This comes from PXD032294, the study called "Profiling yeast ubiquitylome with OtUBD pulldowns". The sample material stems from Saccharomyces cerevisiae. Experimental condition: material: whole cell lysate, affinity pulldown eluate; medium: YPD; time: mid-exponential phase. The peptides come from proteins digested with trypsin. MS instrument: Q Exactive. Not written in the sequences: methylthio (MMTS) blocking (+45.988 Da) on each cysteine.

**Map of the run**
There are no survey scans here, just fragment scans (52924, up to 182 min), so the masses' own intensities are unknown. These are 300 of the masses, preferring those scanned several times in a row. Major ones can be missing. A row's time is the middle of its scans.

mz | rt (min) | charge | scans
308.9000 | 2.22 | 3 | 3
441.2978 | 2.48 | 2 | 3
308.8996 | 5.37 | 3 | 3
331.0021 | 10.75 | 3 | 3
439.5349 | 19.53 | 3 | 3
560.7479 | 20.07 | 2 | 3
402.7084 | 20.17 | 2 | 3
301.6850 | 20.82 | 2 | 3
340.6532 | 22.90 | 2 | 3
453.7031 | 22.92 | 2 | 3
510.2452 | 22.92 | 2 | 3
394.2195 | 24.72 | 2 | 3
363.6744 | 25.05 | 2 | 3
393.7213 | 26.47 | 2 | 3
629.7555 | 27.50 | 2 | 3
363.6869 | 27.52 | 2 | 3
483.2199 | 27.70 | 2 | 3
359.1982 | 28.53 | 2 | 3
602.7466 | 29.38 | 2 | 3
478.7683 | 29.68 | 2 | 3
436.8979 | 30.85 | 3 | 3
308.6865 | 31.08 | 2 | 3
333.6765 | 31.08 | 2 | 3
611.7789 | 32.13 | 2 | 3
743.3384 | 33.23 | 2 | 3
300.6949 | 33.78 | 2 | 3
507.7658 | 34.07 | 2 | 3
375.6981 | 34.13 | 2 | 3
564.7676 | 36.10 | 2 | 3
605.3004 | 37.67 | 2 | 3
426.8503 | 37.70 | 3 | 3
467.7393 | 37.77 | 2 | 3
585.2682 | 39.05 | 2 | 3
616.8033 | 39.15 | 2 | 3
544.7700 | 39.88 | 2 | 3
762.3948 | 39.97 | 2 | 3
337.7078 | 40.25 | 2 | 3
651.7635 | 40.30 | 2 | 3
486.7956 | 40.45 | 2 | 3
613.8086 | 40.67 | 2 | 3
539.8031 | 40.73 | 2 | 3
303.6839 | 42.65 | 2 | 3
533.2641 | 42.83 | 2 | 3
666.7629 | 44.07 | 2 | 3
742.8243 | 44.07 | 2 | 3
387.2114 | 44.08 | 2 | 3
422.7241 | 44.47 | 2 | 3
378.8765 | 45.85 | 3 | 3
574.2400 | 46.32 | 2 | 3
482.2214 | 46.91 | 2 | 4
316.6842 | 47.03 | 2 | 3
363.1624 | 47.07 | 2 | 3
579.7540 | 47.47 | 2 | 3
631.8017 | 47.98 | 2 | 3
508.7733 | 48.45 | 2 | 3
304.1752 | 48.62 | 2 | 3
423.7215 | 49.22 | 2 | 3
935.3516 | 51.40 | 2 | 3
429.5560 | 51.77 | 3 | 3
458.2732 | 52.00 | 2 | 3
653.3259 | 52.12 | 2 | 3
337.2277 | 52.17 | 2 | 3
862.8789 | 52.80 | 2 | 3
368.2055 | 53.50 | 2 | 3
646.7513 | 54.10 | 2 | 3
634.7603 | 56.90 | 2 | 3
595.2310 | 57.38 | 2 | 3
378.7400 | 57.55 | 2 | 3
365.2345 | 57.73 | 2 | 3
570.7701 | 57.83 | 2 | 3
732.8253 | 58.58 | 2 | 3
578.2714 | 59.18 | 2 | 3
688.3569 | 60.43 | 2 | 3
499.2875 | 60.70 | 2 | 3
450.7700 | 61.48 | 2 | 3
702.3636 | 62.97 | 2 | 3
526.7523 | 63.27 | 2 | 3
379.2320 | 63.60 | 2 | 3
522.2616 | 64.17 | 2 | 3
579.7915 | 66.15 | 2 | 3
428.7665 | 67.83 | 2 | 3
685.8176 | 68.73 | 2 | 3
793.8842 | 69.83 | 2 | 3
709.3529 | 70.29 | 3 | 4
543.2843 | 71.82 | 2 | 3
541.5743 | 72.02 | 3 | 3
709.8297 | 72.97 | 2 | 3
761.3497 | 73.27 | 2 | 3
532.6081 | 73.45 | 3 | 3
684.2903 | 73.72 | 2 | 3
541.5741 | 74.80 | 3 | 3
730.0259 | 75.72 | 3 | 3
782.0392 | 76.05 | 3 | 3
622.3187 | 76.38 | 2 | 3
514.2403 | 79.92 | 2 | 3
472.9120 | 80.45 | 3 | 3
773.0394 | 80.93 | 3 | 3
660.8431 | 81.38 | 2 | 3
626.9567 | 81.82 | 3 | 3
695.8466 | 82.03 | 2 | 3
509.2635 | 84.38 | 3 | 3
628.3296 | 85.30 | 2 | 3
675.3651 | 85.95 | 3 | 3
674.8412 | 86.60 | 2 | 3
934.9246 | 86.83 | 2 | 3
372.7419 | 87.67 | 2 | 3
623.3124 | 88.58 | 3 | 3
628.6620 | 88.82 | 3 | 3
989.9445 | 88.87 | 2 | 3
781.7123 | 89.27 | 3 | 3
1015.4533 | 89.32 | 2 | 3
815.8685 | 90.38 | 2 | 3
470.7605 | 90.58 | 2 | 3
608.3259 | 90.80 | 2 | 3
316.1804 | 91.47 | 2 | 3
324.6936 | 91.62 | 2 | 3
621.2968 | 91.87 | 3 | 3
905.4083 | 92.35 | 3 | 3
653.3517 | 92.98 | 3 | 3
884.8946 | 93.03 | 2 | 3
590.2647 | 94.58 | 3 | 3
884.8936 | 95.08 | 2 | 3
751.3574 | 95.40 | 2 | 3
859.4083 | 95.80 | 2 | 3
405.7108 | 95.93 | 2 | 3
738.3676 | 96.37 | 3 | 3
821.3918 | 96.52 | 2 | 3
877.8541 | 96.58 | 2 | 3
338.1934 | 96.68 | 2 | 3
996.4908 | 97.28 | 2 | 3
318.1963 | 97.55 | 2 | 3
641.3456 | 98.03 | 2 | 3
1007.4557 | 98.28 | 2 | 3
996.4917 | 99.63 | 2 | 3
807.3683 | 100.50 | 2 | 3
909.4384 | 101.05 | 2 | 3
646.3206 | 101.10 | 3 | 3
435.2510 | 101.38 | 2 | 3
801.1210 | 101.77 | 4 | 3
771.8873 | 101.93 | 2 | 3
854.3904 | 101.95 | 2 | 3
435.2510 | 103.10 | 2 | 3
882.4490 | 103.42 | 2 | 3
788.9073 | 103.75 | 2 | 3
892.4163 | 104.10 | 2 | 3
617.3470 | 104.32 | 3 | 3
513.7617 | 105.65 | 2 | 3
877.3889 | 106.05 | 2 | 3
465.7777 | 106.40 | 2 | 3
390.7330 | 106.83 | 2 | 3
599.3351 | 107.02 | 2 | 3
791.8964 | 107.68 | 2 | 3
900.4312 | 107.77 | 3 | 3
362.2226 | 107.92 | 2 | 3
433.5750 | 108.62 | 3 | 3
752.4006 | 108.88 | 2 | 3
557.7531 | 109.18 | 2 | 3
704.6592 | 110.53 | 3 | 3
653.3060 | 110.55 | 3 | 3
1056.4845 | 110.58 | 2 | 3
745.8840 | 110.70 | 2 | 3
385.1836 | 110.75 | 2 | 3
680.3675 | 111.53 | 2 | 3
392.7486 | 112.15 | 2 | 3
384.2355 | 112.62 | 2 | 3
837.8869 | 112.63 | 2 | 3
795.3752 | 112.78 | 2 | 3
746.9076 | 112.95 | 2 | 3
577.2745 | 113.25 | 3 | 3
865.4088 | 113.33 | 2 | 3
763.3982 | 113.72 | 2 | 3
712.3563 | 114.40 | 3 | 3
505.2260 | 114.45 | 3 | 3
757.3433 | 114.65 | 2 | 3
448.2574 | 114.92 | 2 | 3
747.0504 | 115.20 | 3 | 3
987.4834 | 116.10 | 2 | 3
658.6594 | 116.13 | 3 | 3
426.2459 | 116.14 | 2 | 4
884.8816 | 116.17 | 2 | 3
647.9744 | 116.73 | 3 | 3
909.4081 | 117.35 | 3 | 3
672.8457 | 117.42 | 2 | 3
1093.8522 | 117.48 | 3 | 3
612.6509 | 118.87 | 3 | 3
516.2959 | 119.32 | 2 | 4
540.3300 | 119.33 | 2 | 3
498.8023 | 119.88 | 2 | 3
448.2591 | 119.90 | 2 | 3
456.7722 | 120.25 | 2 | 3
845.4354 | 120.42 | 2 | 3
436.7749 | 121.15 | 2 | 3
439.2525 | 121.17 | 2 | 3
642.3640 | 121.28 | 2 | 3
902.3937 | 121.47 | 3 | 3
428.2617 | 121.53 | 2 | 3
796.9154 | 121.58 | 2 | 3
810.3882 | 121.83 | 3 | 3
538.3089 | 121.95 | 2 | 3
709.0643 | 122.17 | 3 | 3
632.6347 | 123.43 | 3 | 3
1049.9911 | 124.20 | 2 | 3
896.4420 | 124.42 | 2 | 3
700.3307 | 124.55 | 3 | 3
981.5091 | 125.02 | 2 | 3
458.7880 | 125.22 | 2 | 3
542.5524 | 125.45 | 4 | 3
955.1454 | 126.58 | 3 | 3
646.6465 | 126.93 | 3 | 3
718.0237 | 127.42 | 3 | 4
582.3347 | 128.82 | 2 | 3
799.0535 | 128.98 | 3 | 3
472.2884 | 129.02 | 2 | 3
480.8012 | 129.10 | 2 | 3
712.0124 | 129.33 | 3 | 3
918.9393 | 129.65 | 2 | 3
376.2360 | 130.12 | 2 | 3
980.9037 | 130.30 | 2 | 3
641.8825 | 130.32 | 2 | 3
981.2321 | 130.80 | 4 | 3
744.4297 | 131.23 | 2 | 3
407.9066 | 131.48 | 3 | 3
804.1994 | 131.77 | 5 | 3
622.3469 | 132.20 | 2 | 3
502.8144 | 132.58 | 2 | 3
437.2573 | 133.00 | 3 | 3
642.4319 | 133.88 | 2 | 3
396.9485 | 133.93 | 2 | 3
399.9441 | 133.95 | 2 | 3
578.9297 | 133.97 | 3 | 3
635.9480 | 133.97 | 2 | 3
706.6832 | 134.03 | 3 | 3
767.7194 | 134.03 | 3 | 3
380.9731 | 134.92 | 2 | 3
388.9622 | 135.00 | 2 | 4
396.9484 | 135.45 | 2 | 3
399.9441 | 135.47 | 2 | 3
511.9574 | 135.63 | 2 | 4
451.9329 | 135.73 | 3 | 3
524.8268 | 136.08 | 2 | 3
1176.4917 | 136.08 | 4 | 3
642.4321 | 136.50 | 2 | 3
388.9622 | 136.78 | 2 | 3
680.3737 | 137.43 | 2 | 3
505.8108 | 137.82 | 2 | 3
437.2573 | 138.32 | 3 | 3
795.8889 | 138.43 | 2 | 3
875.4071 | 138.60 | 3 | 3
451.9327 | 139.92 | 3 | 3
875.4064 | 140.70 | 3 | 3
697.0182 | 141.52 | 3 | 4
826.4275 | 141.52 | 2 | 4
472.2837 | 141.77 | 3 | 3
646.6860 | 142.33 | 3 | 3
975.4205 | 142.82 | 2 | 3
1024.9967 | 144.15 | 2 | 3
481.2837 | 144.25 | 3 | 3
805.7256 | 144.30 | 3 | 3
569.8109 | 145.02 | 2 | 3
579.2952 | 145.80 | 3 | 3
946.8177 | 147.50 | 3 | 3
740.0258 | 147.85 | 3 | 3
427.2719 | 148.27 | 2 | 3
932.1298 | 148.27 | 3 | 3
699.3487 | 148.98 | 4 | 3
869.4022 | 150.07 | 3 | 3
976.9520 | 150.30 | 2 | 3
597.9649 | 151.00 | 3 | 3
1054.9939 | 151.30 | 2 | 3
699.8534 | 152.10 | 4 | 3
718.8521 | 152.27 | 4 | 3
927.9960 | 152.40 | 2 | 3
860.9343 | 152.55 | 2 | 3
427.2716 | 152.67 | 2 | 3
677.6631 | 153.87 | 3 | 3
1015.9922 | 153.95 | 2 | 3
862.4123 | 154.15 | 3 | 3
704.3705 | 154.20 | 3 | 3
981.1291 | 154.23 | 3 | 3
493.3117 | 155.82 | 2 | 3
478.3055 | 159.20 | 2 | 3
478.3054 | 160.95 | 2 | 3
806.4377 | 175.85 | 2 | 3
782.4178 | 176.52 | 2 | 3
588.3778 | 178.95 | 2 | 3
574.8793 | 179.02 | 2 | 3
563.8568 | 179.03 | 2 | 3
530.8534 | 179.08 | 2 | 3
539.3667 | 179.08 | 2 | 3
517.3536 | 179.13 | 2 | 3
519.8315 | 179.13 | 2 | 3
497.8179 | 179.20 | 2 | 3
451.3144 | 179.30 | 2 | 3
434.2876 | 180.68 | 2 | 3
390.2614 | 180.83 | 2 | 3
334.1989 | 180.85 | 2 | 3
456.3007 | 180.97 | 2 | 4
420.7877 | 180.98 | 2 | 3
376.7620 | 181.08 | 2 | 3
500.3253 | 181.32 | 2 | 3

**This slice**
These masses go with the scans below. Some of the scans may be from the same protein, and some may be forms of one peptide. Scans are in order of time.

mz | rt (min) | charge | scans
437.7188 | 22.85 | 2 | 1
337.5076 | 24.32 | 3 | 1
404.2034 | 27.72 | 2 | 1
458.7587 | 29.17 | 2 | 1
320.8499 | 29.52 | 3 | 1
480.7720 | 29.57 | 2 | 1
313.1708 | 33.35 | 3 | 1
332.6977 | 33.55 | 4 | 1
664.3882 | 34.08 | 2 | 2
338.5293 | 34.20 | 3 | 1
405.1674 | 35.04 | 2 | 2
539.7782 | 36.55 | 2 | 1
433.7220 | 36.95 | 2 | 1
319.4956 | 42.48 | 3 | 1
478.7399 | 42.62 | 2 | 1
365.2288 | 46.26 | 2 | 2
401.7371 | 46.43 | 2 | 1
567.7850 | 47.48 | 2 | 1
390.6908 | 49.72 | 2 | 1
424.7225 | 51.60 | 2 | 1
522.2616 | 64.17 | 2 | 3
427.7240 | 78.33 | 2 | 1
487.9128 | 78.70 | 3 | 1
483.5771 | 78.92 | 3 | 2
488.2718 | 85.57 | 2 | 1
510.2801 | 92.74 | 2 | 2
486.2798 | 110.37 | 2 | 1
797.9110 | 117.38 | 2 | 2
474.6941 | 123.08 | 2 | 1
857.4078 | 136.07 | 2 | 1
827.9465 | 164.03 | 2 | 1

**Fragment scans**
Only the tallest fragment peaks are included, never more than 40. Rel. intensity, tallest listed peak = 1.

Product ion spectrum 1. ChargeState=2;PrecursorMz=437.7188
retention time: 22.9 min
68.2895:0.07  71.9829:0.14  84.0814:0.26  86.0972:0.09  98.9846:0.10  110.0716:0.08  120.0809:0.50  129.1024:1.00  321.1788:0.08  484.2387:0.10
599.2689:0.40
Proposed peptides:
* FKDYSSK (confidence 98%)
From: Congo red hypersensitive protein 2 (UTR2, P32623)
Peak identities:
68.2895:0.07 [unassigned]  71.9829:0.14 [unassigned]  84.0814:0.26 [Imm-K-NH3]  86.0972:0.09 [unassigned]  98.9846:0.10 [unassigned]  110.0716:0.08 [unassigned]  120.0809:0.50 [Imm-F]  129.1024:1.00 [y1-H2O]  321.1788:0.08 [y3]  484.2387:0.10 [y4]
599.2689:0.40 [y5]

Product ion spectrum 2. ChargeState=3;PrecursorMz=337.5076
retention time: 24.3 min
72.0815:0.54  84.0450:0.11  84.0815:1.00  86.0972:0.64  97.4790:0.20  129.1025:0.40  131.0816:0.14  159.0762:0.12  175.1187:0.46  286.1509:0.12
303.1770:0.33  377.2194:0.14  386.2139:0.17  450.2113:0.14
Proposed peptides:
* KFTPSM[Oxidation]QR (confidence 99%)
From: C-1-tetrahydrofolate synthase, cytoplasmic (ADE3, P07245) (or a close relative)
Peak identities:
72.0815:0.54 [unassigned]  84.0450:0.11 [Imm-Q-NH3]  84.0815:1.00 [Imm-K-NH3]  86.0972:0.64 [unassigned]  97.4790:0.20 [unassigned]  129.1025:0.40 [unassigned]  131.0816:0.14 [unassigned]  159.0762:0.12 [unassigned]  175.1187:0.46 [y1]  286.1509:0.12 [y2-NH3]
303.1770:0.33 [y2]  377.2194:0.14 [b3]  386.2139:0.17 [y3-CH4SO]  450.2113:0.14 [y3]

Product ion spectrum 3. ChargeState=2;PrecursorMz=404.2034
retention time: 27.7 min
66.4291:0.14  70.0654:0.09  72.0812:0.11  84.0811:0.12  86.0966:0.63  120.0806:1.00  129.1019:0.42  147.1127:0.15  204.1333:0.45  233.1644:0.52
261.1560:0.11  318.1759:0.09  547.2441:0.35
Proposed peptides:
* FINDGNK (confidence 98%)
From: Casein kinase II subunit alpha (CKA1, P15790)
Peak identities:
66.4291:0.14 [unassigned]  70.0654:0.09 [unassigned]  72.0812:0.11 [unassigned]  84.0811:0.12 [Imm-K-NH3]  86.0966:0.63 [Imm-L/I]  120.0806:1.00 [Imm-F]  129.1019:0.42 [y1-H2O]  147.1127:0.15 [y1]  204.1333:0.45 [unassigned]  233.1644:0.52 [a2]
261.1560:0.11 [b2]  318.1759:0.09 [y3]  547.2441:0.35 [b5]

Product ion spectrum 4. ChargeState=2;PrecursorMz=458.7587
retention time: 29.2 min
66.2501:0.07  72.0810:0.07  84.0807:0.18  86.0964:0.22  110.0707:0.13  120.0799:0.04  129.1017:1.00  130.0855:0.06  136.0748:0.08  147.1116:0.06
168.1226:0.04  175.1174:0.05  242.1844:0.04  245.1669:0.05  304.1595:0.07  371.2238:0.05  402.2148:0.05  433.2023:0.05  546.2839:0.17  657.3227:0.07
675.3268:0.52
Proposed peptides:
* LKEIEER (confidence 90%)
From: Heat shock protein 104 (HSP104, P31539)
Peak identities:
66.2501:0.07 [unassigned]  72.0810:0.07 [unassigned]  84.0807:0.18 [Imm-K-NH3]  86.0964:0.22 [Imm-L/I]  110.0707:0.13 [unassigned]  120.0799:0.04 [unassigned]  129.1017:1.00 [unassigned]  130.0855:0.06 [unassigned]  136.0748:0.08 [unassigned]  147.1116:0.06 [unassigned]
168.1226:0.04 [unassigned]  175.1174:0.05 [y1]  242.1844:0.04 [b2]  245.1669:0.05 [unassigned]  304.1595:0.07 [y2]  371.2238:0.05 [b3]  402.2148:0.05 [y6++]  433.2023:0.05 [y3]  546.2839:0.17 [y4]  657.3227:0.07 [unassigned]
675.3268:0.52 [y5]

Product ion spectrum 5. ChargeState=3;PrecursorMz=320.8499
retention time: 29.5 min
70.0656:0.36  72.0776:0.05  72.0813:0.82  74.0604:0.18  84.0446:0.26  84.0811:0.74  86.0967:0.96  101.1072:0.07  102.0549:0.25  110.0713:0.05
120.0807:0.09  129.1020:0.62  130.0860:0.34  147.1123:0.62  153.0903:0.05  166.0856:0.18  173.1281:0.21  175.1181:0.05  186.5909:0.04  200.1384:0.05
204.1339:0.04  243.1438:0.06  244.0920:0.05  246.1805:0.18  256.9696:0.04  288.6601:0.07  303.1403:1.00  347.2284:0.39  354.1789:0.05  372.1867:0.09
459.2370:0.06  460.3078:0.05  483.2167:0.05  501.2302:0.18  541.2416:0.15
Proposed peptides:
* KNEELTVK (confidence 99%)
From: Tropomyosin-1 (TPM1, P17536)
Peak identities:
70.0656:0.36 [unassigned]  72.0776:0.05 [unassigned]  72.0813:0.82 [Imm-V]  74.0604:0.18 [y1++]  84.0446:0.26 [Imm-E-H2O]  84.0811:0.74 [Imm-K-NH3]  86.0967:0.96 [Imm-L/I]  101.1072:0.07 [a1]  102.0549:0.25 [Imm-E]  110.0713:0.05 [unassigned]
120.0807:0.09 [unassigned]  129.1020:0.62 [y1-H2O]  130.0860:0.34 [y1-NH3]  147.1123:0.62 [y1]  153.0903:0.05 [unassigned]  166.0856:0.18 [unassigned]  173.1281:0.21 [unassigned]  175.1181:0.05 [unassigned]  186.5909:0.04 [unassigned]  200.1384:0.05 [unassigned]
204.1339:0.04 [unassigned]  243.1438:0.06 [b2]  244.0920:0.05 [NE internal]  246.1805:0.18 [y2]  256.9696:0.04 [unassigned]  288.6601:0.07 [unassigned]  303.1403:1.00 [unassigned]  347.2284:0.39 [y3]  354.1789:0.05 [b3-H2O]  372.1867:0.09 [b3]
459.2370:0.06 [unassigned]  460.3078:0.05 [y4]  483.2167:0.05 [b4-H2O]  501.2302:0.18 [b4]  541.2416:0.15 [unassigned]

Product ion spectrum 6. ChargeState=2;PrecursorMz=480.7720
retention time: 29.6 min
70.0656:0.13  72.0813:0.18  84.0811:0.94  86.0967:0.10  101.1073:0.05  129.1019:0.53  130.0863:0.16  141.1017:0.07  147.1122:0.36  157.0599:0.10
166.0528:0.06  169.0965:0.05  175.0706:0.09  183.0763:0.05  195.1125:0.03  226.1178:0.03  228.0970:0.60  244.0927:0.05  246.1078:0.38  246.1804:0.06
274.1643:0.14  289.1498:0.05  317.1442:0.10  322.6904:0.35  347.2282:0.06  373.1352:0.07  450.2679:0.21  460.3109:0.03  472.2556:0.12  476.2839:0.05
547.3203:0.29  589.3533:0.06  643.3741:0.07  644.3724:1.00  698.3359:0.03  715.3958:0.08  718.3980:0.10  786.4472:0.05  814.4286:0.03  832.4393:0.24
The same neutral mass as scan 5, in a different charge state and at about the same time. Shared peaks include that scan's y1, y2, y3 and y4.
Proposed peptides:
* KNEELTVK (confidence 99%)
From: Tropomyosin-1 (TPM1, P17536)
Peak identities:
70.0656:0.13 [unassigned]  72.0813:0.18 [Imm-V]  84.0811:0.94 [Imm-K-NH3]  86.0967:0.10 [Imm-L/I]  101.1073:0.05 [a1]  129.1019:0.53 [y1-H2O]  130.0863:0.16 [y1-NH3]  141.1017:0.07 [unassigned]  147.1122:0.36 [y1]  157.0599:0.10 [unassigned]
166.0528:0.06 [unassigned]  169.0965:0.05 [unassigned]  175.0706:0.09 [unassigned]  183.0763:0.05 [unassigned]  195.1125:0.03 [unassigned]  226.1178:0.03 [b2-NH3]  228.0970:0.60 [unassigned]  244.0927:0.05 [unassigned]  246.1078:0.38 [unassigned]  246.1804:0.06 [y2]
274.1643:0.14 [unassigned]  289.1498:0.05 [unassigned]  317.1442:0.10 [unassigned]  322.6904:0.35 [unassigned]  347.2282:0.06 [y3]  373.1352:0.07 [NEE internal]  450.2679:0.21 [unassigned]  460.3109:0.03 [y4]  472.2556:0.12 [precursor-NH3++]  476.2839:0.05 [unassigned]
547.3203:0.29 [unassigned]  589.3533:0.06 [y5]  643.3741:0.07 [unassigned]  644.3724:1.00 [unassigned]  698.3359:0.03 [b6-NH3]  715.3958:0.08 [unassigned]  718.3980:0.10 [y6]  786.4472:0.05 [unassigned]  814.4286:0.03 [b7]  832.4393:0.24 [y7]

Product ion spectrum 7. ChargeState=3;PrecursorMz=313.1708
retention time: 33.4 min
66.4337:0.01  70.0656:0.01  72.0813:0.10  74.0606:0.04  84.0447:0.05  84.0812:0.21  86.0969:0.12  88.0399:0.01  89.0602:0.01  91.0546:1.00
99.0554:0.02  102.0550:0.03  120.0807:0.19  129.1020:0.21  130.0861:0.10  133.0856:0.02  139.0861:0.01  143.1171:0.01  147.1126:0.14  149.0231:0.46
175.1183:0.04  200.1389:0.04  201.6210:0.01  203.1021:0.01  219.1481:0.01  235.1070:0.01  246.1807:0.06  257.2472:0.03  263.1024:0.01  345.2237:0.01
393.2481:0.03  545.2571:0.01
Proposed peptides:
* AKTEDFVK (confidence 95%)
From: Myosin light chain 1 (MLC1, P53141)
Peak identities:
66.4337:0.01 [unassigned]  70.0656:0.01 [unassigned]  72.0813:0.10 [Imm-V]  74.0606:0.04 [y1++]  84.0447:0.05 [Imm-E-H2O]  84.0812:0.21 [Imm-K-NH3]  86.0969:0.12 [unassigned]  88.0399:0.01 [Imm-D]  89.0602:0.01 [unassigned]  91.0546:1.00 [unassigned]
99.0554:0.02 [unassigned]  102.0550:0.03 [Imm-E]  120.0807:0.19 [Imm-F]  129.1020:0.21 [y1-H2O]  130.0861:0.10 [y1-NH3]  133.0856:0.02 [unassigned]  139.0861:0.01 [unassigned]  143.1171:0.01 [unassigned]  147.1126:0.14 [y1]  149.0231:0.46 [unassigned]
175.1183:0.04 [unassigned]  200.1389:0.04 [b2]  201.6210:0.01 [unassigned]  203.1021:0.01 [unassigned]  219.1481:0.01 [unassigned]  235.1070:0.01 [unassigned]  246.1807:0.06 [y2]  257.2472:0.03 [unassigned]  263.1024:0.01 [unassigned]  345.2237:0.01 [unassigned]
393.2481:0.03 [y3]  545.2571:0.01 [b5]

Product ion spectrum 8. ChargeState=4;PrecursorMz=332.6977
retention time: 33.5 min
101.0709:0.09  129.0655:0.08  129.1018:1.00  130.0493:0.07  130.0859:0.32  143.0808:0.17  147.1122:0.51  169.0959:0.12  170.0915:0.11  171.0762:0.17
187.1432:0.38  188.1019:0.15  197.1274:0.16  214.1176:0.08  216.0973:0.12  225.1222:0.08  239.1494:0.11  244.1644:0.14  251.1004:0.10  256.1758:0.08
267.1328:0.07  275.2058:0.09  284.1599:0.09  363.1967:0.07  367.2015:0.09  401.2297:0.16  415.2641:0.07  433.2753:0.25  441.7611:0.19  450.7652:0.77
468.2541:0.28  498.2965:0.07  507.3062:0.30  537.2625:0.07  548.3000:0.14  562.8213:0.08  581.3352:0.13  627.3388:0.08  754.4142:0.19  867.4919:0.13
Proposed peptides:
* VNTLVRPN[Deamidated]GTKK (confidence 99%)
From: Large ribosomal subunit protein uL23 (RPL25, P04456)
Peak identities:
101.0709:0.09 [unassigned]  129.0655:0.08 [unassigned]  129.1018:1.00 [y1-H2O]  130.0493:0.07 [unassigned]  130.0859:0.32 [y1-NH3]  143.0808:0.17 [unassigned]  147.1122:0.51 [y1]  169.0959:0.12 [unassigned]  170.0915:0.11 [unassigned]  171.0762:0.17 [unassigned]
187.1432:0.38 [unassigned]  188.1019:0.15 [NT-CO internal]  197.1274:0.16 [unassigned]  214.1176:0.08 [b2]  216.0973:0.12 [NT internal]  225.1222:0.08 [unassigned]  239.1494:0.11 [unassigned]  244.1644:0.14 [unassigned]  251.1004:0.10 [unassigned]  256.1758:0.08 [VR internal]
267.1328:0.07 [unassigned]  275.2058:0.09 [y2]  284.1599:0.09 [unassigned]  363.1967:0.07 [unassigned]  367.2015:0.09 [unassigned]  401.2297:0.16 [y7++]  415.2641:0.07 [y4-H2O]  433.2753:0.25 [y4]  441.7611:0.19 [y8-H2O++]  450.7652:0.77 [y8++]
468.2541:0.28 [b9-NH3++]  498.2965:0.07 [y9-H2O++]  507.3062:0.30 [y9++]  537.2625:0.07 [unassigned]  548.3000:0.14 [y5]  562.8213:0.08 [unassigned]  581.3352:0.13 [unassigned]  627.3388:0.08 [y6-H2O]  754.4142:0.19 [unassigned]  867.4919:0.13 [unassigned]

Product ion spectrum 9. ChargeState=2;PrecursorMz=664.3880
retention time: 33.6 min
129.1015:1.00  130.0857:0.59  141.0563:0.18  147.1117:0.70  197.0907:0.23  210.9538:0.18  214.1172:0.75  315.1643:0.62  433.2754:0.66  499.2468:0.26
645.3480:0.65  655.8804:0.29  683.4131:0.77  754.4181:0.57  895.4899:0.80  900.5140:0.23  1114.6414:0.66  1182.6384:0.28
Same neutral mass as scan 8, in a different charge state and at about the same time. The peaks in common include scan 8's b2, y1 and y4.
Proposed peptides:
* VNTLVRPN[Deamidated]GTKK (confidence 99%)
From: Large ribosomal subunit protein uL23 (RPL25, P04456)
Peak identities:
129.1015:1.00 [y1-H2O]  130.0857:0.59 [y1-NH3]  141.0563:0.18 [unassigned]  147.1117:0.70 [y1]  197.0907:0.23 [b2-NH3]  210.9538:0.18 [unassigned]  214.1172:0.75 [b2]  315.1643:0.62 [b3]  433.2754:0.66 [y4]  499.2468:0.26 [PN[Deamidated]GTK internal]
645.3480:0.65 [y6]  655.8804:0.29 [precursor-NH3++]  683.4131:0.77 [b6]  754.4181:0.57 [unassigned]  895.4899:0.80 [b8]  900.5140:0.23 [y8]  1114.6414:0.66 [y10]  1182.6384:0.28 [unassigned]

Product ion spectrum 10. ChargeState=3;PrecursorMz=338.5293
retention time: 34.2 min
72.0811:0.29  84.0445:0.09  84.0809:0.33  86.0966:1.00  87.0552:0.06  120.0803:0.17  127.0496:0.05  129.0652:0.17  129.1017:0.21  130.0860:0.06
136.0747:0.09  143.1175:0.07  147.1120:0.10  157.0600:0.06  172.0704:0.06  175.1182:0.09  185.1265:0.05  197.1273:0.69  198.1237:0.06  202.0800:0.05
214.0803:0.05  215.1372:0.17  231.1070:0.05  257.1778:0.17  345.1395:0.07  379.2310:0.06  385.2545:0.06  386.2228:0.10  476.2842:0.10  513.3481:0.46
Proposed peptides:
* EIGGGSPIRK (confidence 65%)
* anything else (confidence 35%)
From: Ferrochelatase, mitochondrial (HEM15, P16622), if the peptide is right
Peak identities:
72.0811:0.29 [unassigned]  84.0445:0.09 [Imm-E-H2O]  84.0809:0.33 [Imm-K-NH3]  86.0966:1.00 [Imm-L/I]  87.0552:0.06 [unassigned]  120.0803:0.17 [unassigned]  127.0496:0.05 [unassigned]  129.0652:0.17 [unassigned]  129.1017:0.21 [y1-H2O]  130.0860:0.06 [y1-NH3]
136.0747:0.09 [unassigned]  143.1175:0.07 [unassigned]  147.1120:0.10 [y1]  157.0600:0.06 [unassigned]  172.0704:0.06 [GGG internal]  175.1182:0.09 [unassigned]  185.1265:0.05 [unassigned]  197.1273:0.69 [unassigned]  198.1237:0.06 [unassigned]  202.0800:0.05 [unassigned]
214.0803:0.05 [unassigned]  215.1372:0.17 [a2]  231.1070:0.05 [unassigned]  257.1778:0.17 [y4++]  345.1395:0.07 [unassigned]  379.2310:0.06 [unassigned]  385.2545:0.06 [unassigned]  386.2228:0.10 [y8++]  476.2842:0.10 [unassigned]  513.3481:0.46 [y4]

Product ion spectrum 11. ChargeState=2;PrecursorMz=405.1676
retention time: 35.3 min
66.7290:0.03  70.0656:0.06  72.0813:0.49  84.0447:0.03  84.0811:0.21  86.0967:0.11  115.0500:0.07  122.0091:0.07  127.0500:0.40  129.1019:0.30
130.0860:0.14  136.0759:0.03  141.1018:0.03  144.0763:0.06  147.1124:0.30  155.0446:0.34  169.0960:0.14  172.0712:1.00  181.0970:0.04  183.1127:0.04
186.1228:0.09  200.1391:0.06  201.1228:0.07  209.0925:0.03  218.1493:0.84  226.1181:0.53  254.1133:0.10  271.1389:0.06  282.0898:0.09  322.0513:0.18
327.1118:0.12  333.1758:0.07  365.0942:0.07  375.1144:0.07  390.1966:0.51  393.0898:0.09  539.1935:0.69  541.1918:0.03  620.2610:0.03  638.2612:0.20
Proposed peptides:
* GNVCGDAK (confidence 99%)
From: Elongation factor 1-alpha (TEF1, P02994)
Peak identities:
66.7290:0.03 [unassigned]  70.0656:0.06 [unassigned]  72.0813:0.49 [Imm-V]  84.0447:0.03 [unassigned]  84.0811:0.21 [Imm-K-NH3]  86.0967:0.11 [unassigned]  115.0500:0.07 [unassigned]  122.0091:0.07 [unassigned]  127.0500:0.40 [unassigned]  129.1019:0.30 [y1-H2O]
130.0860:0.14 [y1-NH3]  136.0759:0.03 [unassigned]  141.1018:0.03 [unassigned]  144.0763:0.06 [a2]  147.1124:0.30 [y1]  155.0446:0.34 [b2-NH3]  169.0960:0.14 [unassigned]  172.0712:1.00 [b2]  181.0970:0.04 [unassigned]  183.1127:0.04 [unassigned]
186.1228:0.09 [unassigned]  200.1391:0.06 [y2-H2O]  201.1228:0.07 [y2-NH3]  209.0925:0.03 [unassigned]  218.1493:0.84 [y2]  226.1181:0.53 [unassigned]  254.1133:0.10 [b3-NH3]  271.1389:0.06 [b3]  282.0898:0.09 [unassigned]  322.0513:0.18 [CGD internal]
327.1118:0.12 [unassigned]  333.1758:0.07 [y3]  365.0942:0.07 [unassigned]  375.1144:0.07 [unassigned]  390.1966:0.51 [y4]  393.0898:0.09 [CGDA internal]  539.1935:0.69 [y5]  541.1918:0.03 [unassigned]  620.2610:0.03 [unassigned]  638.2612:0.20 [y6]

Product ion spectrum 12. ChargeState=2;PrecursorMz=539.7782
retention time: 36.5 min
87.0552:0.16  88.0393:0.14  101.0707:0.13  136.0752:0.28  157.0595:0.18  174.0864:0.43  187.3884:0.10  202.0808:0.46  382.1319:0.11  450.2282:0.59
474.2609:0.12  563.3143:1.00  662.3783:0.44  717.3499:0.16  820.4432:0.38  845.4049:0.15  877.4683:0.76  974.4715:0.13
Proposed peptides:
* NSGGTVLSSTR (confidence 99%)
From: Congo red hypersensitive protein 2 (UTR2, P32623)
Peak identities:
87.0552:0.16 [a1]  88.0393:0.14 [unassigned]  101.0707:0.13 [unassigned]  136.0752:0.28 [unassigned]  157.0595:0.18 [unassigned]  174.0864:0.43 [a2]  187.3884:0.10 [unassigned]  202.0808:0.46 [b2]  382.1319:0.11 [unassigned]  450.2282:0.59 [y4]
474.2609:0.12 [unassigned]  563.3143:1.00 [y5]  662.3783:0.44 [y6]  717.3499:0.16 [unassigned]  820.4432:0.38 [y8]  845.4049:0.15 [unassigned]  877.4683:0.76 [y9]  974.4715:0.13 [unassigned]

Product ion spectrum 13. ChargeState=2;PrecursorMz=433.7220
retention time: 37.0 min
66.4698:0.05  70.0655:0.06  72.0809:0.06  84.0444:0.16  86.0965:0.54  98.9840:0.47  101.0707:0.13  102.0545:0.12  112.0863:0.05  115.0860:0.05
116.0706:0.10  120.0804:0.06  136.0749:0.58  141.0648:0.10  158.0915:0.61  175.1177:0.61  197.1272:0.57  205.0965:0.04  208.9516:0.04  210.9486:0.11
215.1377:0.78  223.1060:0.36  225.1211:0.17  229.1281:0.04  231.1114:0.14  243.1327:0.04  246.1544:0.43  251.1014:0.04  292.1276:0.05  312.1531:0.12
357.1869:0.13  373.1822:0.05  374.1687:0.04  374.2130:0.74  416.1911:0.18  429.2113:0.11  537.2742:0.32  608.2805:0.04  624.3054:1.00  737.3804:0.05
Proposed peptides:
* ELSYQAR (confidence 99%)
From: Ubiquitin-activating enzyme E1 1 (UBA1, P22515)
Peak identities:
66.4698:0.05 [unassigned]  70.0655:0.06 [unassigned]  72.0809:0.06 [unassigned]  84.0444:0.16 [Imm-E-H2O]  86.0965:0.54 [Imm-L/I]  98.9840:0.47 [unassigned]  101.0707:0.13 [Imm-Q]  102.0545:0.12 [a1]  112.0863:0.05 [Imm-R-NH3]  115.0860:0.05 [unassigned]
116.0706:0.10 [unassigned]  120.0804:0.06 [unassigned]  136.0749:0.58 [Imm-Y]  141.0648:0.10 [unassigned]  158.0915:0.61 [y1-NH3]  175.1177:0.61 [y1]  197.1272:0.57 [unassigned]  205.0965:0.04 [unassigned]  208.9516:0.04 [unassigned]  210.9486:0.11 [unassigned]
215.1377:0.78 [a2]  223.1060:0.36 [SY-CO internal]  225.1211:0.17 [b2-H2O]  229.1281:0.04 [y2-NH3]  231.1114:0.14 [unassigned]  243.1327:0.04 [b2]  246.1544:0.43 [y2]  251.1014:0.04 [SY internal]  292.1276:0.05 [YQ internal]  312.1531:0.12 [b3-H2O]
357.1869:0.13 [y3-NH3]  373.1822:0.05 [unassigned]  374.1687:0.04 [unassigned]  374.2130:0.74 [y3]  416.1911:0.18 [unassigned]  429.2113:0.11 [unassigned]  537.2742:0.32 [y4]  608.2805:0.04 [unassigned]  624.3054:1.00 [y5]  737.3804:0.05 [unassigned]

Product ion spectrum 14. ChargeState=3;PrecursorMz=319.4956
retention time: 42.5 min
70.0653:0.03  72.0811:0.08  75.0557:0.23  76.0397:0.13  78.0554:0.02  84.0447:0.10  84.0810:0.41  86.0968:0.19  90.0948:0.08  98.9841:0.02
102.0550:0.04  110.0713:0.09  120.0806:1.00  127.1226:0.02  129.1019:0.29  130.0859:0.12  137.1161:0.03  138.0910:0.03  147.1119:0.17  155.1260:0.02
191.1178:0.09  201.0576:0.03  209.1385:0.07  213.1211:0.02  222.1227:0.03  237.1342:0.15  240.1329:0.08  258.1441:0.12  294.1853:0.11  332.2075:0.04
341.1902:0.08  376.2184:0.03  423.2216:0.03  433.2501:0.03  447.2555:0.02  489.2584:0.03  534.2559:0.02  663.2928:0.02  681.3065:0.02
Proposed peptides:
* FKEEFEK (confidence 85%)
* anything else (confidence 15%)
From: Ran-specific GTPase-activating protein 1 (YRB1, P41920)
Peak identities:
70.0653:0.03 [unassigned]  72.0811:0.08 [unassigned]  75.0557:0.23 [unassigned]  76.0397:0.13 [unassigned]  78.0554:0.02 [unassigned]  84.0447:0.10 [Imm-E-H2O]  84.0810:0.41 [Imm-K-NH3]  86.0968:0.19 [unassigned]  90.0948:0.08 [unassigned]  98.9841:0.02 [unassigned]
102.0550:0.04 [Imm-E]  110.0713:0.09 [unassigned]  120.0806:1.00 [Imm-F]  127.1226:0.02 [unassigned]  129.1019:0.29 [y1-H2O]  130.0859:0.12 [y1-NH3]  137.1161:0.03 [unassigned]  138.0910:0.03 [unassigned]  147.1119:0.17 [y1]  155.1260:0.02 [unassigned]
191.1178:0.09 [unassigned]  201.0576:0.03 [unassigned]  209.1385:0.07 [unassigned]  213.1211:0.02 [unassigned]  222.1227:0.03 [unassigned]  237.1342:0.15 [unassigned]  240.1329:0.08 [unassigned]  258.1441:0.12 [y2-H2O]  294.1853:0.11 [unassigned]  332.2075:0.04 [unassigned]
341.1902:0.08 [unassigned]  376.2184:0.03 [unassigned]  423.2216:0.03 [y3]  433.2501:0.03 [unassigned]  447.2555:0.02 [unassigned]  489.2584:0.03 [unassigned]  534.2559:0.02 [b4]  663.2928:0.02 [y5-H2O]  681.3065:0.02 [y5]

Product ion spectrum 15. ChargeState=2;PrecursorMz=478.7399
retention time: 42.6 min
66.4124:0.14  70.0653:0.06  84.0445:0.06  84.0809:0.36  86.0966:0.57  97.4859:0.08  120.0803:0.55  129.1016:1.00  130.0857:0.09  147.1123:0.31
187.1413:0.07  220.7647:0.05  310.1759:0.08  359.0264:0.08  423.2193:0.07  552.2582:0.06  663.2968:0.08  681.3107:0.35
Proposed peptides:
* FKEEFEK (confidence 99%)
From: Ran-specific GTPase-activating protein 1 (YRB1, P41920)
Peak identities:
66.4124:0.14 [unassigned]  70.0653:0.06 [unassigned]  84.0445:0.06 [Imm-E-H2O]  84.0809:0.36 [Imm-K-NH3]  86.0966:0.57 [unassigned]  97.4859:0.08 [unassigned]  120.0803:0.55 [Imm-F]  129.1016:1.00 [y1-H2O]  130.0857:0.09 [y1-NH3]  147.1123:0.31 [y1]
187.1413:0.07 [unassigned]  220.7647:0.05 [unassigned]  310.1759:0.08 [unassigned]  359.0264:0.08 [unassigned]  423.2193:0.07 [y3]  552.2582:0.06 [y4]  663.2968:0.08 [y5-H2O]  681.3107:0.35 [b5]

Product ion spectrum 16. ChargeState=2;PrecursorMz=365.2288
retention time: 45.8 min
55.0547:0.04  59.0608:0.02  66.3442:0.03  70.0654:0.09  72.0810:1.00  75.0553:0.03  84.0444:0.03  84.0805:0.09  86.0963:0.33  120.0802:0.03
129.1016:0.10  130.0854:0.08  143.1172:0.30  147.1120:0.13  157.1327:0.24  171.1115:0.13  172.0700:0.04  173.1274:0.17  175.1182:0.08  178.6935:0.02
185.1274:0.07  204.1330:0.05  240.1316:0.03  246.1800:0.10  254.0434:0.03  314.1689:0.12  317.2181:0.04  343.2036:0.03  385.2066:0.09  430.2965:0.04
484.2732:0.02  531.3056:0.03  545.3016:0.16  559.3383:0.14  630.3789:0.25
Proposed peptides:
* VAELAVK (confidence 99%)
From: Phosphoribosylaminoimidazole-succinocarboxamide synthase (ADE1, P27616)
Peak identities:
55.0547:0.04 [unassigned]  59.0608:0.02 [unassigned]  66.3442:0.03 [unassigned]  70.0654:0.09 [unassigned]  72.0810:1.00 [Imm-V]  75.0553:0.03 [unassigned]  84.0444:0.03 [Imm-E-H2O]  84.0805:0.09 [Imm-K-NH3]  86.0963:0.33 [Imm-L/I]  120.0802:0.03 [unassigned]
129.1016:0.10 [y1-H2O]  130.0854:0.08 [y1-NH3]  143.1172:0.30 [a2]  147.1120:0.13 [y1]  157.1327:0.24 [LA-CO internal]  171.1115:0.13 [b2]  172.0700:0.04 [unassigned]  173.1274:0.17 [unassigned]  175.1182:0.08 [unassigned]  178.6935:0.02 [unassigned]
185.1274:0.07 [LA internal]  204.1330:0.05 [unassigned]  240.1316:0.03 [unassigned]  246.1800:0.10 [y2]  254.0434:0.03 [unassigned]  314.1689:0.12 [AEL internal]  317.2181:0.04 [y3]  343.2036:0.03 [unassigned]  385.2066:0.09 [AELA internal]  430.2965:0.04 [y4]
484.2732:0.02 [b5]  531.3056:0.03 [unassigned]  545.3016:0.16 [unassigned]  559.3383:0.14 [y5]  630.3789:0.25 [y6]

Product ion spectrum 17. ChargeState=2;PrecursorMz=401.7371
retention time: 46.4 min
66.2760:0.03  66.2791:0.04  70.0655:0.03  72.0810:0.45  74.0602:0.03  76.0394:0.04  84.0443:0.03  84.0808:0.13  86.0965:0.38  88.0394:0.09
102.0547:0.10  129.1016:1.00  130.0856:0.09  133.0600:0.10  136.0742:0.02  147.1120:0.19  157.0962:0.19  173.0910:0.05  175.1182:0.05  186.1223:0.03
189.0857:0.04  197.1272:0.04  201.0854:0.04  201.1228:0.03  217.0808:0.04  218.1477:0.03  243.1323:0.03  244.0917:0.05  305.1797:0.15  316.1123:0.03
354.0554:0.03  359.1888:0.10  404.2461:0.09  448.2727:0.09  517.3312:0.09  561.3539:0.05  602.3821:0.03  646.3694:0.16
Proposed peptides:
* GVEIVSAK (confidence 99%)
From: Mitochondrial import inner membrane translocase subunit TIM44 (TIM44, Q01852)
Peak identities:
66.2760:0.03 [unassigned]  66.2791:0.04 [unassigned]  70.0655:0.03 [unassigned]  72.0810:0.45 [Imm-V]  74.0602:0.03 [unassigned]  76.0394:0.04 [unassigned]  84.0443:0.03 [Imm-E-H2O]  84.0808:0.13 [Imm-K-NH3]  86.0965:0.38 [Imm-L/I]  88.0394:0.09 [unassigned]
102.0547:0.10 [Imm-E]  129.1016:1.00 [a2]  130.0856:0.09 [y1-NH3]  133.0600:0.10 [unassigned]  136.0742:0.02 [unassigned]  147.1120:0.19 [y1]  157.0962:0.19 [b2]  173.0910:0.05 [unassigned]  175.1182:0.05 [unassigned]  186.1223:0.03 [unassigned]
189.0857:0.04 [unassigned]  197.1272:0.04 [unassigned]  201.0854:0.04 [unassigned]  201.1228:0.03 [y2-NH3]  217.0808:0.04 [unassigned]  218.1477:0.03 [y2]  243.1323:0.03 [EI internal]  244.0917:0.05 [unassigned]  305.1797:0.15 [y3]  316.1123:0.03 [unassigned]
354.0554:0.03 [unassigned]  359.1888:0.10 [unassigned]  404.2461:0.09 [y4]  448.2727:0.09 [unassigned]  517.3312:0.09 [y5]  561.3539:0.05 [unassigned]  602.3821:0.03 [unassigned]  646.3694:0.16 [y6]

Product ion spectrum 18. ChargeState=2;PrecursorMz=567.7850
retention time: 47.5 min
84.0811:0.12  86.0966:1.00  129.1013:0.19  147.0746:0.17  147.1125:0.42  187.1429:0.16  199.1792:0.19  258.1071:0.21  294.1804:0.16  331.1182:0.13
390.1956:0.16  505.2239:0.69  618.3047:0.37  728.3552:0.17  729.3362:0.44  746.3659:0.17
Proposed peptides:
* SSTLQIN[Deamidated]GGEK (confidence 99%)
From: Ceramide-binding protein SVF1 (SVF1, Q05515)
Peak identities:
84.0811:0.12 [Imm-K-NH3]  86.0966:1.00 [Imm-L/I]  129.1013:0.19 [y1-H2O]  147.0746:0.17 [a2]  147.1125:0.42 [y1]  187.1429:0.16 [unassigned]  199.1792:0.19 [unassigned]  258.1071:0.21 [b3-H2O]  294.1804:0.16 [unassigned]  331.1182:0.13 [unassigned]
390.1956:0.16 [y4]  505.2239:0.69 [y5]  618.3047:0.37 [y6]  728.3552:0.17 [unassigned]  729.3362:0.44 [y7-NH3]  746.3659:0.17 [y7]

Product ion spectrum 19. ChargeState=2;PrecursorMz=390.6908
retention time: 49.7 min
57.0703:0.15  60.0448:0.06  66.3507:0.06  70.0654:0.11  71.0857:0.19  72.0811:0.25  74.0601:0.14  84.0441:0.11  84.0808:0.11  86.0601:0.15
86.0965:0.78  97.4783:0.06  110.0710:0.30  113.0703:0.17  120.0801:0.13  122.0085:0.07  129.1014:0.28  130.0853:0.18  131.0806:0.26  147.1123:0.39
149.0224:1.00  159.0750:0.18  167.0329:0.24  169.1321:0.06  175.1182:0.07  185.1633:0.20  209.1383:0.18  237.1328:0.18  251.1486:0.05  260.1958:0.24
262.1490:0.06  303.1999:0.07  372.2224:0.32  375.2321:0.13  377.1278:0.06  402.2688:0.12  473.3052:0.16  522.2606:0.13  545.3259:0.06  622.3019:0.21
Proposed peptides:
* GTCAVGVK (confidence 99%)
From: Proteasome subunit alpha type-4 (PRE6, P40303)
Peak identities:
57.0703:0.15 [unassigned]  60.0448:0.06 [unassigned]  66.3507:0.06 [unassigned]  70.0654:0.11 [unassigned]  71.0857:0.19 [unassigned]  72.0811:0.25 [Imm-V]  74.0601:0.14 [Imm-T]  84.0441:0.11 [unassigned]  84.0808:0.11 [Imm-K-NH3]  86.0601:0.15 [unassigned]
86.0965:0.78 [unassigned]  97.4783:0.06 [unassigned]  110.0710:0.30 [unassigned]  113.0703:0.17 [unassigned]  120.0801:0.13 [unassigned]  122.0085:0.07 [unassigned]  129.1014:0.28 [y1-H2O]  130.0853:0.18 [y1-NH3]  131.0806:0.26 [a2]  147.1123:0.39 [y1]
149.0224:1.00 [unassigned]  159.0750:0.18 [b2]  167.0329:0.24 [unassigned]  169.1321:0.06 [unassigned]  175.1182:0.07 [unassigned]  185.1633:0.20 [unassigned]  209.1383:0.18 [unassigned]  237.1328:0.18 [unassigned]  251.1486:0.05 [unassigned]  260.1958:0.24 [unassigned]
262.1490:0.06 [unassigned]  303.1999:0.07 [y3]  372.2224:0.32 [unassigned]  375.2321:0.13 [unassigned]  377.1278:0.06 [CAVG internal]  402.2688:0.12 [y4]  473.3052:0.16 [y5]  522.2606:0.13 [unassigned]  545.3259:0.06 [unassigned]  622.3019:0.21 [y6]

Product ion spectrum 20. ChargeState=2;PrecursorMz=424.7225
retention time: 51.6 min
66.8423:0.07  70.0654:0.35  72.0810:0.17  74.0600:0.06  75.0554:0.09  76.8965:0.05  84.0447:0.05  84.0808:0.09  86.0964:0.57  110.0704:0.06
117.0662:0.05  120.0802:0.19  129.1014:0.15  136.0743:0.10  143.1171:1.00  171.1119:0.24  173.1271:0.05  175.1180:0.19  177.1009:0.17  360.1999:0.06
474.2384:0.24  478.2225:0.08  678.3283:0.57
Proposed peptides:
* GIGFNANR (confidence 98%)
From: Ribosome biogenesis protein TSR1 (TSR1, Q07381)
Peak identities:
66.8423:0.07 [unassigned]  70.0654:0.35 [unassigned]  72.0810:0.17 [unassigned]  74.0600:0.06 [unassigned]  75.0554:0.09 [unassigned]  76.8965:0.05 [unassigned]  84.0447:0.05 [unassigned]  84.0808:0.09 [unassigned]  86.0964:0.57 [Imm-L/I]  110.0704:0.06 [unassigned]
117.0662:0.05 [unassigned]  120.0802:0.19 [Imm-F]  129.1014:0.15 [unassigned]  136.0743:0.10 [unassigned]  143.1171:1.00 [a2]  171.1119:0.24 [b2]  173.1271:0.05 [unassigned]  175.1180:0.19 [y1]  177.1009:0.17 [unassigned]  360.1999:0.06 [y3]
474.2384:0.24 [y4]  478.2225:0.08 [unassigned]  678.3283:0.57 [y6]

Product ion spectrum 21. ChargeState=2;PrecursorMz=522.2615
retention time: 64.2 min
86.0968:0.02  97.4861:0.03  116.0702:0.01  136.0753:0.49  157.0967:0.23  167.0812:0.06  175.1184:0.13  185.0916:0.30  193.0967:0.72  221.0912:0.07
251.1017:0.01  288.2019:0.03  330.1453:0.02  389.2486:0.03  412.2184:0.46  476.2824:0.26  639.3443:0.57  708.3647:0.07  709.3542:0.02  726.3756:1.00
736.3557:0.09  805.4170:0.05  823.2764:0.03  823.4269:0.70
Proposed peptides: none found

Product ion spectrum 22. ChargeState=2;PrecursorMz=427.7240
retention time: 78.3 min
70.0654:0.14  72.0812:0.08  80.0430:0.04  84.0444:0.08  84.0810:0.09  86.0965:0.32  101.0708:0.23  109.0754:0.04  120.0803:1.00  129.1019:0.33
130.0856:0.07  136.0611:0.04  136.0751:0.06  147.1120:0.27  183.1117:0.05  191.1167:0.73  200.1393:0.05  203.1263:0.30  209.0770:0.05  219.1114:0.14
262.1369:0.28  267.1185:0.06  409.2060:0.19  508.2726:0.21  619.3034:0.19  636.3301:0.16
Proposed peptides:
* AFQVFDK (confidence 99%)
From: Myosin light chain 1 (MLC1, P53141)
Peak identities:
70.0654:0.14 [unassigned]  72.0812:0.08 [Imm-V]  80.0430:0.04 [unassigned]  84.0444:0.08 [Imm-Q-NH3]  84.0810:0.09 [Imm-K-NH3]  86.0965:0.32 [unassigned]  101.0708:0.23 [Imm-Q]  109.0754:0.04 [unassigned]  120.0803:1.00 [Imm-F]  129.1019:0.33 [y1-H2O]
130.0856:0.07 [y1-NH3]  136.0611:0.04 [unassigned]  136.0751:0.06 [unassigned]  147.1120:0.27 [y1]  183.1117:0.05 [unassigned]  191.1167:0.73 [a2]  200.1393:0.05 [unassigned]  203.1263:0.30 [unassigned]  209.0770:0.05 [unassigned]  219.1114:0.14 [b2]
262.1369:0.28 [y2]  267.1185:0.06 [unassigned]  409.2060:0.19 [y3]  508.2726:0.21 [y4]  619.3034:0.19 [y5-NH3]  636.3301:0.16 [y5]

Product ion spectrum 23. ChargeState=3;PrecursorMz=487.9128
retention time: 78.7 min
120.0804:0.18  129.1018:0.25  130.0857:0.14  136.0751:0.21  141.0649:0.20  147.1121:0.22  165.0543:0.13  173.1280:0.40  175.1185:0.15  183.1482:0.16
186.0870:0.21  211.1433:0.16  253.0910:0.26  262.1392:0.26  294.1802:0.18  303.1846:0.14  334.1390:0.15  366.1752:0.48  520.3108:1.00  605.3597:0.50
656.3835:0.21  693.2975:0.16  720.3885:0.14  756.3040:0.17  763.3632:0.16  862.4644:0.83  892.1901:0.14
Proposed peptides:
* DHITSDSTPLTFK (confidence 99%)
From: Nucleoporin NUP159 (NUP159, P40477)
Peak identities:
120.0804:0.18 [Imm-F]  129.1018:0.25 [y1-H2O]  130.0857:0.14 [y1-NH3]  136.0751:0.21 [unassigned]  141.0649:0.20 [unassigned]  147.1121:0.22 [y1]  165.0543:0.13 [unassigned]  173.1280:0.40 [unassigned]  175.1185:0.15 [unassigned]  183.1482:0.16 [unassigned]
186.0870:0.21 [unassigned]  211.1433:0.16 [unassigned]  253.0910:0.26 [b2]  262.1392:0.26 [unassigned]  294.1802:0.18 [y2]  303.1846:0.14 [y5++]  334.1390:0.15 [unassigned]  366.1752:0.48 [b3]  520.3108:1.00 [unassigned]  605.3597:0.50 [y5]
656.3835:0.21 [unassigned]  693.2975:0.16 [unassigned]  720.3885:0.14 [unassigned]  756.3040:0.17 [b7]  763.3632:0.16 [unassigned]  862.4644:0.83 [unassigned]  892.1901:0.14 [unassigned]

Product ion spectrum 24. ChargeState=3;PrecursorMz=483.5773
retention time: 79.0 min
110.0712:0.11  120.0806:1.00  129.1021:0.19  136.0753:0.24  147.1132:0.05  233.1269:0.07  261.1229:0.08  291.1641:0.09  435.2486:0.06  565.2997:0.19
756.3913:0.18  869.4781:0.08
Proposed peptides:
* FGDPYLHNTIGSK (confidence 90%)
From: Golgi to ER traffic protein 4 (GET4, Q12125)
Peak identities:
110.0712:0.11 [Imm-H]  120.0806:1.00 [Imm-F]  129.1021:0.19 [y1-H2O]  136.0753:0.24 [Imm-Y]  147.1132:0.05 [y1]  233.1269:0.07 [PY-CO internal]  261.1229:0.08 [PY internal]  291.1641:0.09 [y3]  435.2486:0.06 [y8++]  565.2997:0.19 [y10++]
756.3913:0.18 [y7]  869.4781:0.08 [y8]

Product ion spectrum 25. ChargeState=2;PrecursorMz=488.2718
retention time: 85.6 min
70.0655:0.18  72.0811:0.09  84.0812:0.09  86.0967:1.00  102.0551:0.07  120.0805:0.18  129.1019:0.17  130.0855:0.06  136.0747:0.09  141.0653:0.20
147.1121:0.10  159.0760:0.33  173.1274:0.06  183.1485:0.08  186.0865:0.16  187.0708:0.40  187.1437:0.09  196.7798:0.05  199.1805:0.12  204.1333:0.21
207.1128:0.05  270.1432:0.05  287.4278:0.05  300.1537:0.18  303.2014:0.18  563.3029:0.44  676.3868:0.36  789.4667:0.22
Proposed peptides:
* GELLSSLEK (confidence 99%)
From: Probable pseudouridine-5'-phosphatase YKL033W-A (YKL033W-A, Q86ZR7)
Peak identities:
70.0655:0.18 [unassigned]  72.0811:0.09 [unassigned]  84.0812:0.09 [Imm-K-NH3]  86.0967:1.00 [Imm-L/I]  102.0551:0.07 [Imm-E]  120.0805:0.18 [unassigned]  129.1019:0.17 [y1-H2O]  130.0855:0.06 [y1-NH3]  136.0747:0.09 [unassigned]  141.0653:0.20 [unassigned]
147.1121:0.10 [y1]  159.0760:0.33 [a2]  173.1274:0.06 [unassigned]  183.1485:0.08 [unassigned]  186.0865:0.16 [unassigned]  187.0708:0.40 [b2]  187.1437:0.09 [unassigned]  196.7798:0.05 [unassigned]  199.1805:0.12 [unassigned]  204.1333:0.21 [unassigned]
207.1128:0.05 [unassigned]  270.1432:0.05 [unassigned]  287.4278:0.05 [unassigned]  300.1537:0.18 [b3]  303.2014:0.18 [unassigned]  563.3029:0.44 [y5]  676.3868:0.36 [y6]  789.4667:0.22 [y7]

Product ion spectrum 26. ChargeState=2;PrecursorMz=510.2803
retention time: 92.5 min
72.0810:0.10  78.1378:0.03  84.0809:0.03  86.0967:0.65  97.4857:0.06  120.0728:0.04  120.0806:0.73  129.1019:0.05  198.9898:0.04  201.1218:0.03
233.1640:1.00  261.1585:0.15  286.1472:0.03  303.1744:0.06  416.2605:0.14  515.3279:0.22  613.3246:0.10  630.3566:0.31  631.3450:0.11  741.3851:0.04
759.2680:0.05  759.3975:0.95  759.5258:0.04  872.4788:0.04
Proposed peptides:
* FIEDVLRQ (confidence 99%)
From: Myosin light chain 1 (MLC1, P53141)
Peak identities:
72.0810:0.10 [Imm-V]  78.1378:0.03 [unassigned]  84.0809:0.03 [unassigned]  86.0967:0.65 [Imm-L/I]  97.4857:0.06 [unassigned]  120.0728:0.04 [unassigned]  120.0806:0.73 [Imm-F]  129.1019:0.05 [unassigned]  198.9898:0.04 [unassigned]  201.1218:0.03 [unassigned]
233.1640:1.00 [a2]  261.1585:0.15 [b2]  286.1472:0.03 [y2-NH3]  303.1744:0.06 [y2]  416.2605:0.14 [y3]  515.3279:0.22 [y4]  613.3246:0.10 [y5-NH3]  630.3566:0.31 [y5]  631.3450:0.11 [unassigned]  741.3851:0.04 [y6-H2O]
759.2680:0.05 [unassigned]  759.3975:0.95 [y6]  759.5258:0.04 [unassigned]  872.4788:0.04 [y7]

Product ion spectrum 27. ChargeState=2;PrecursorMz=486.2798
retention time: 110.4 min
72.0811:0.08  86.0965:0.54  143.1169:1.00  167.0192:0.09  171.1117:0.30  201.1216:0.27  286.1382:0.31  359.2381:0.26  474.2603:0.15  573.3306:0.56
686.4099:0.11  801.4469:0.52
Proposed peptides:
* GIDIVDLAR (confidence 99%)
From: Large subunit GTPase 1 (LSG1, P53145)
Peak identities:
72.0811:0.08 [Imm-V]  86.0965:0.54 [Imm-L/I]  143.1169:1.00 [a2]  167.0192:0.09 [unassigned]  171.1117:0.30 [b2]  201.1216:0.27 [unassigned]  286.1382:0.31 [b3]  359.2381:0.26 [y3]  474.2603:0.15 [y4]  573.3306:0.56 [y5]
686.4099:0.11 [y6]  801.4469:0.52 [y7]

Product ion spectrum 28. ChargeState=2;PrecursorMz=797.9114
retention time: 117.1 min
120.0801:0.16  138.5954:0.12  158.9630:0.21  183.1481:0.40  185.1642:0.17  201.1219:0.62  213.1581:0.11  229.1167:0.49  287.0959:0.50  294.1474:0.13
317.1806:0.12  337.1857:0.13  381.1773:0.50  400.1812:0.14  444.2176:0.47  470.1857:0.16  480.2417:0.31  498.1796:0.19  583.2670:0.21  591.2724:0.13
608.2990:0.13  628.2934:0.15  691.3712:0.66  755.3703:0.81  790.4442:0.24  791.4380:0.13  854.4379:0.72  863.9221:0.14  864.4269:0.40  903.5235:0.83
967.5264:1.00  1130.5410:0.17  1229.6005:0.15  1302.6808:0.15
Proposed peptides:
* VEDGNILVFQVSM[Oxidation]K (confidence 99%)
From: Large ribosomal subunit protein uL23 (RPL25, P04456)
Peak identities:
120.0801:0.16 [Imm-F]  138.5954:0.12 [unassigned]  158.9630:0.21 [unassigned]  183.1481:0.40 [unassigned]  185.1642:0.17 [LV-CO internal]  201.1219:0.62 [a2]  213.1581:0.11 [LV internal]  229.1167:0.49 [b2]  287.0959:0.50 [DGN internal]  294.1474:0.13 [y2]
317.1806:0.12 [y3-CH4SO]  337.1857:0.13 [unassigned]  381.1773:0.50 [y3]  400.1812:0.14 [DGNI internal]  444.2176:0.47 [unassigned]  470.1857:0.16 [unassigned]  480.2417:0.31 [y4]  498.1796:0.19 [b5-NH3]  583.2670:0.21 [unassigned]  591.2724:0.13 [y5-NH3]
608.2990:0.13 [y5]  628.2934:0.15 [b6]  691.3712:0.66 [y6-CH4SO]  755.3703:0.81 [y6]  790.4442:0.24 [y7-CH4SO]  791.4380:0.13 [unassigned]  854.4379:0.72 [y7]  863.9221:0.14 [unassigned]  864.4269:0.40 [unassigned]  903.5235:0.83 [y8-CH4SO]
967.5264:1.00 [y8]  1130.5410:0.17 [unassigned]  1229.6005:0.15 [unassigned]  1302.6808:0.15 [unassigned]

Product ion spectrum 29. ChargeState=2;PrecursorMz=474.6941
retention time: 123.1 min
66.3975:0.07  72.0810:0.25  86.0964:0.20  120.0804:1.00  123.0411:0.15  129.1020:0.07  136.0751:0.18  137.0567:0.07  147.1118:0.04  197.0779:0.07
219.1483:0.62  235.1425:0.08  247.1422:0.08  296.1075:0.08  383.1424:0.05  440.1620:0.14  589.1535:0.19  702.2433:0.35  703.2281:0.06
Proposed peptides:
* FVLCGSCK (confidence 99%)
From: Eukaryotic translation initiation factor 5 (TIF5, P38431)
Peak identities:
66.3975:0.07 [unassigned]  72.0810:0.25 [Imm-V]  86.0964:0.20 [Imm-L/I]  120.0804:1.00 [Imm-F]  123.0411:0.15 [unassigned]  129.1020:0.07 [y1-H2O]  136.0751:0.18 [unassigned]  137.0567:0.07 [unassigned]  147.1118:0.04 [y1]  197.0779:0.07 [unassigned]
219.1483:0.62 [a2]  235.1425:0.08 [unassigned]  247.1422:0.08 [b2]  296.1075:0.08 [y2]  383.1424:0.05 [y3]  440.1620:0.14 [y4]  589.1535:0.19 [y5]  702.2433:0.35 [y6]  703.2281:0.06 [unassigned]

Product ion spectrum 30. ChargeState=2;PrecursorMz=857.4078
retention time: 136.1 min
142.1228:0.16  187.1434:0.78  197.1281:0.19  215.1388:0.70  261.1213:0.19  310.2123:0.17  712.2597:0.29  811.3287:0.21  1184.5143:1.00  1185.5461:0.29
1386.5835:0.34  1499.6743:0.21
Proposed peptides:
* ITIDSPYLVCTEGEK (confidence 90%)
From: Ribosome assembly factor MRT4 (MRT4, P33201)
Peak identities:
142.1228:0.16 [unassigned]  187.1434:0.78 [a2]  197.1281:0.19 [b2-H2O]  215.1388:0.70 [b2]  261.1213:0.19 [PY internal]  310.2123:0.17 [b3-H2O]  712.2597:0.29 [y6]  811.3287:0.21 [y7]  1184.5143:1.00 [y10]  1185.5461:0.29 [unassigned]
1386.5835:0.34 [y12]  1499.6743:0.21 [y13]

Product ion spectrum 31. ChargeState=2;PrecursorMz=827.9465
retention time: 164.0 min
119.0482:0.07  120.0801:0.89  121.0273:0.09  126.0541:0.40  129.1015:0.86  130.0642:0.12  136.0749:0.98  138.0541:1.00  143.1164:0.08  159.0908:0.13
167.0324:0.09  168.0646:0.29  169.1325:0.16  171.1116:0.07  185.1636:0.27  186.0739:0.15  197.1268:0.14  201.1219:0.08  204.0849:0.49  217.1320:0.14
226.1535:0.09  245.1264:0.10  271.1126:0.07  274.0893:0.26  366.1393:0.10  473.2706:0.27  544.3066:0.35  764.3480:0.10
Proposed peptides: unassigned

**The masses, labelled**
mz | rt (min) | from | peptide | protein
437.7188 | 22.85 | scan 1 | FKDYSSK | UTR2
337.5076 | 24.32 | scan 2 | KFTPSM[Oxidation]QR | ADE3 (or a close relative)
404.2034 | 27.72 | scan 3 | FINDGNK | CKA1
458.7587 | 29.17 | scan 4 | LKEIEER | HSP104
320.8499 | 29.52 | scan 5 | KNEELTVK | TPM1
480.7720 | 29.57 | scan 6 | KNEELTVK | TPM1
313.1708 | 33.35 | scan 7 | AKTEDFVK | MLC1
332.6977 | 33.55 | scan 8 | VNTLVRPN[Deamidated]GTKK | RPL25
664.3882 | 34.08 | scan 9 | VNTLVRPN[Deamidated]GTKK | RPL25
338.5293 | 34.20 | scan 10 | EIGGGSPIRK (uncertain) | HEM15, if the peptide is right
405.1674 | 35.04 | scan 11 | GNVCGDAK | TEF1
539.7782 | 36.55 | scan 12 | NSGGTVLSSTR | UTR2
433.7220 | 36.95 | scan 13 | ELSYQAR | UBA1
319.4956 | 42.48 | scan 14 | FKEEFEK | YRB1
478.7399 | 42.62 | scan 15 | FKEEFEK | YRB1
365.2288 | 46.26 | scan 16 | VAELAVK | ADE1
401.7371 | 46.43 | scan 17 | GVEIVSAK | TIM44
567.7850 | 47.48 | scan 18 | SSTLQIN[Deamidated]GGEK | SVF1
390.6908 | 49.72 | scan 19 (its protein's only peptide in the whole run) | GTCAVGVK | PRE6 (rests on one peptide)
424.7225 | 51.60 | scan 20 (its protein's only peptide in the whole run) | GIGFNANR | TSR1 (rests on one peptide)
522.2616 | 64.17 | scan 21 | unknown | -
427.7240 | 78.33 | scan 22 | AFQVFDK | MLC1
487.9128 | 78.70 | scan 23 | DHITSDSTPLTFK | NUP159
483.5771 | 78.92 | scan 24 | FGDPYLHNTIGSK | GET4
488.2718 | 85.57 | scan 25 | GELLSSLEK | YKL033W-A
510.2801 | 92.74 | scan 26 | FIEDVLRQ | MLC1
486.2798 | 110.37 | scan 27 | GIDIVDLAR | LSG1
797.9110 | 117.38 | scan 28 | VEDGNILVFQVSM[Oxidation]K | RPL25
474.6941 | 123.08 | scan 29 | FVLCGSCK | TIF5
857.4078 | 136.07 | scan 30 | ITIDSPYLVCTEGEK | MRT4
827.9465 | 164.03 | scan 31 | unknown | -

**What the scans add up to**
- Scans 1 and 12: 2 peptides of Congo red hypersensitive protein 2 (UTR2, P32623). These scans cover residues 80-86 and 124-134 of its 467 residues.
- Scans 7, 22 and 26: 3 peptides of Myosin light chain 1 (MLC1, P53141). These scans cover residues 81-95 and 142-149 of its 149 residues.
- Scans 8, 9 and 28: 2 peptides of Large ribosomal subunit protein uL23 (RPL25, P04456). These scans cover residues 76-89 and 110-121 of its 142 residues.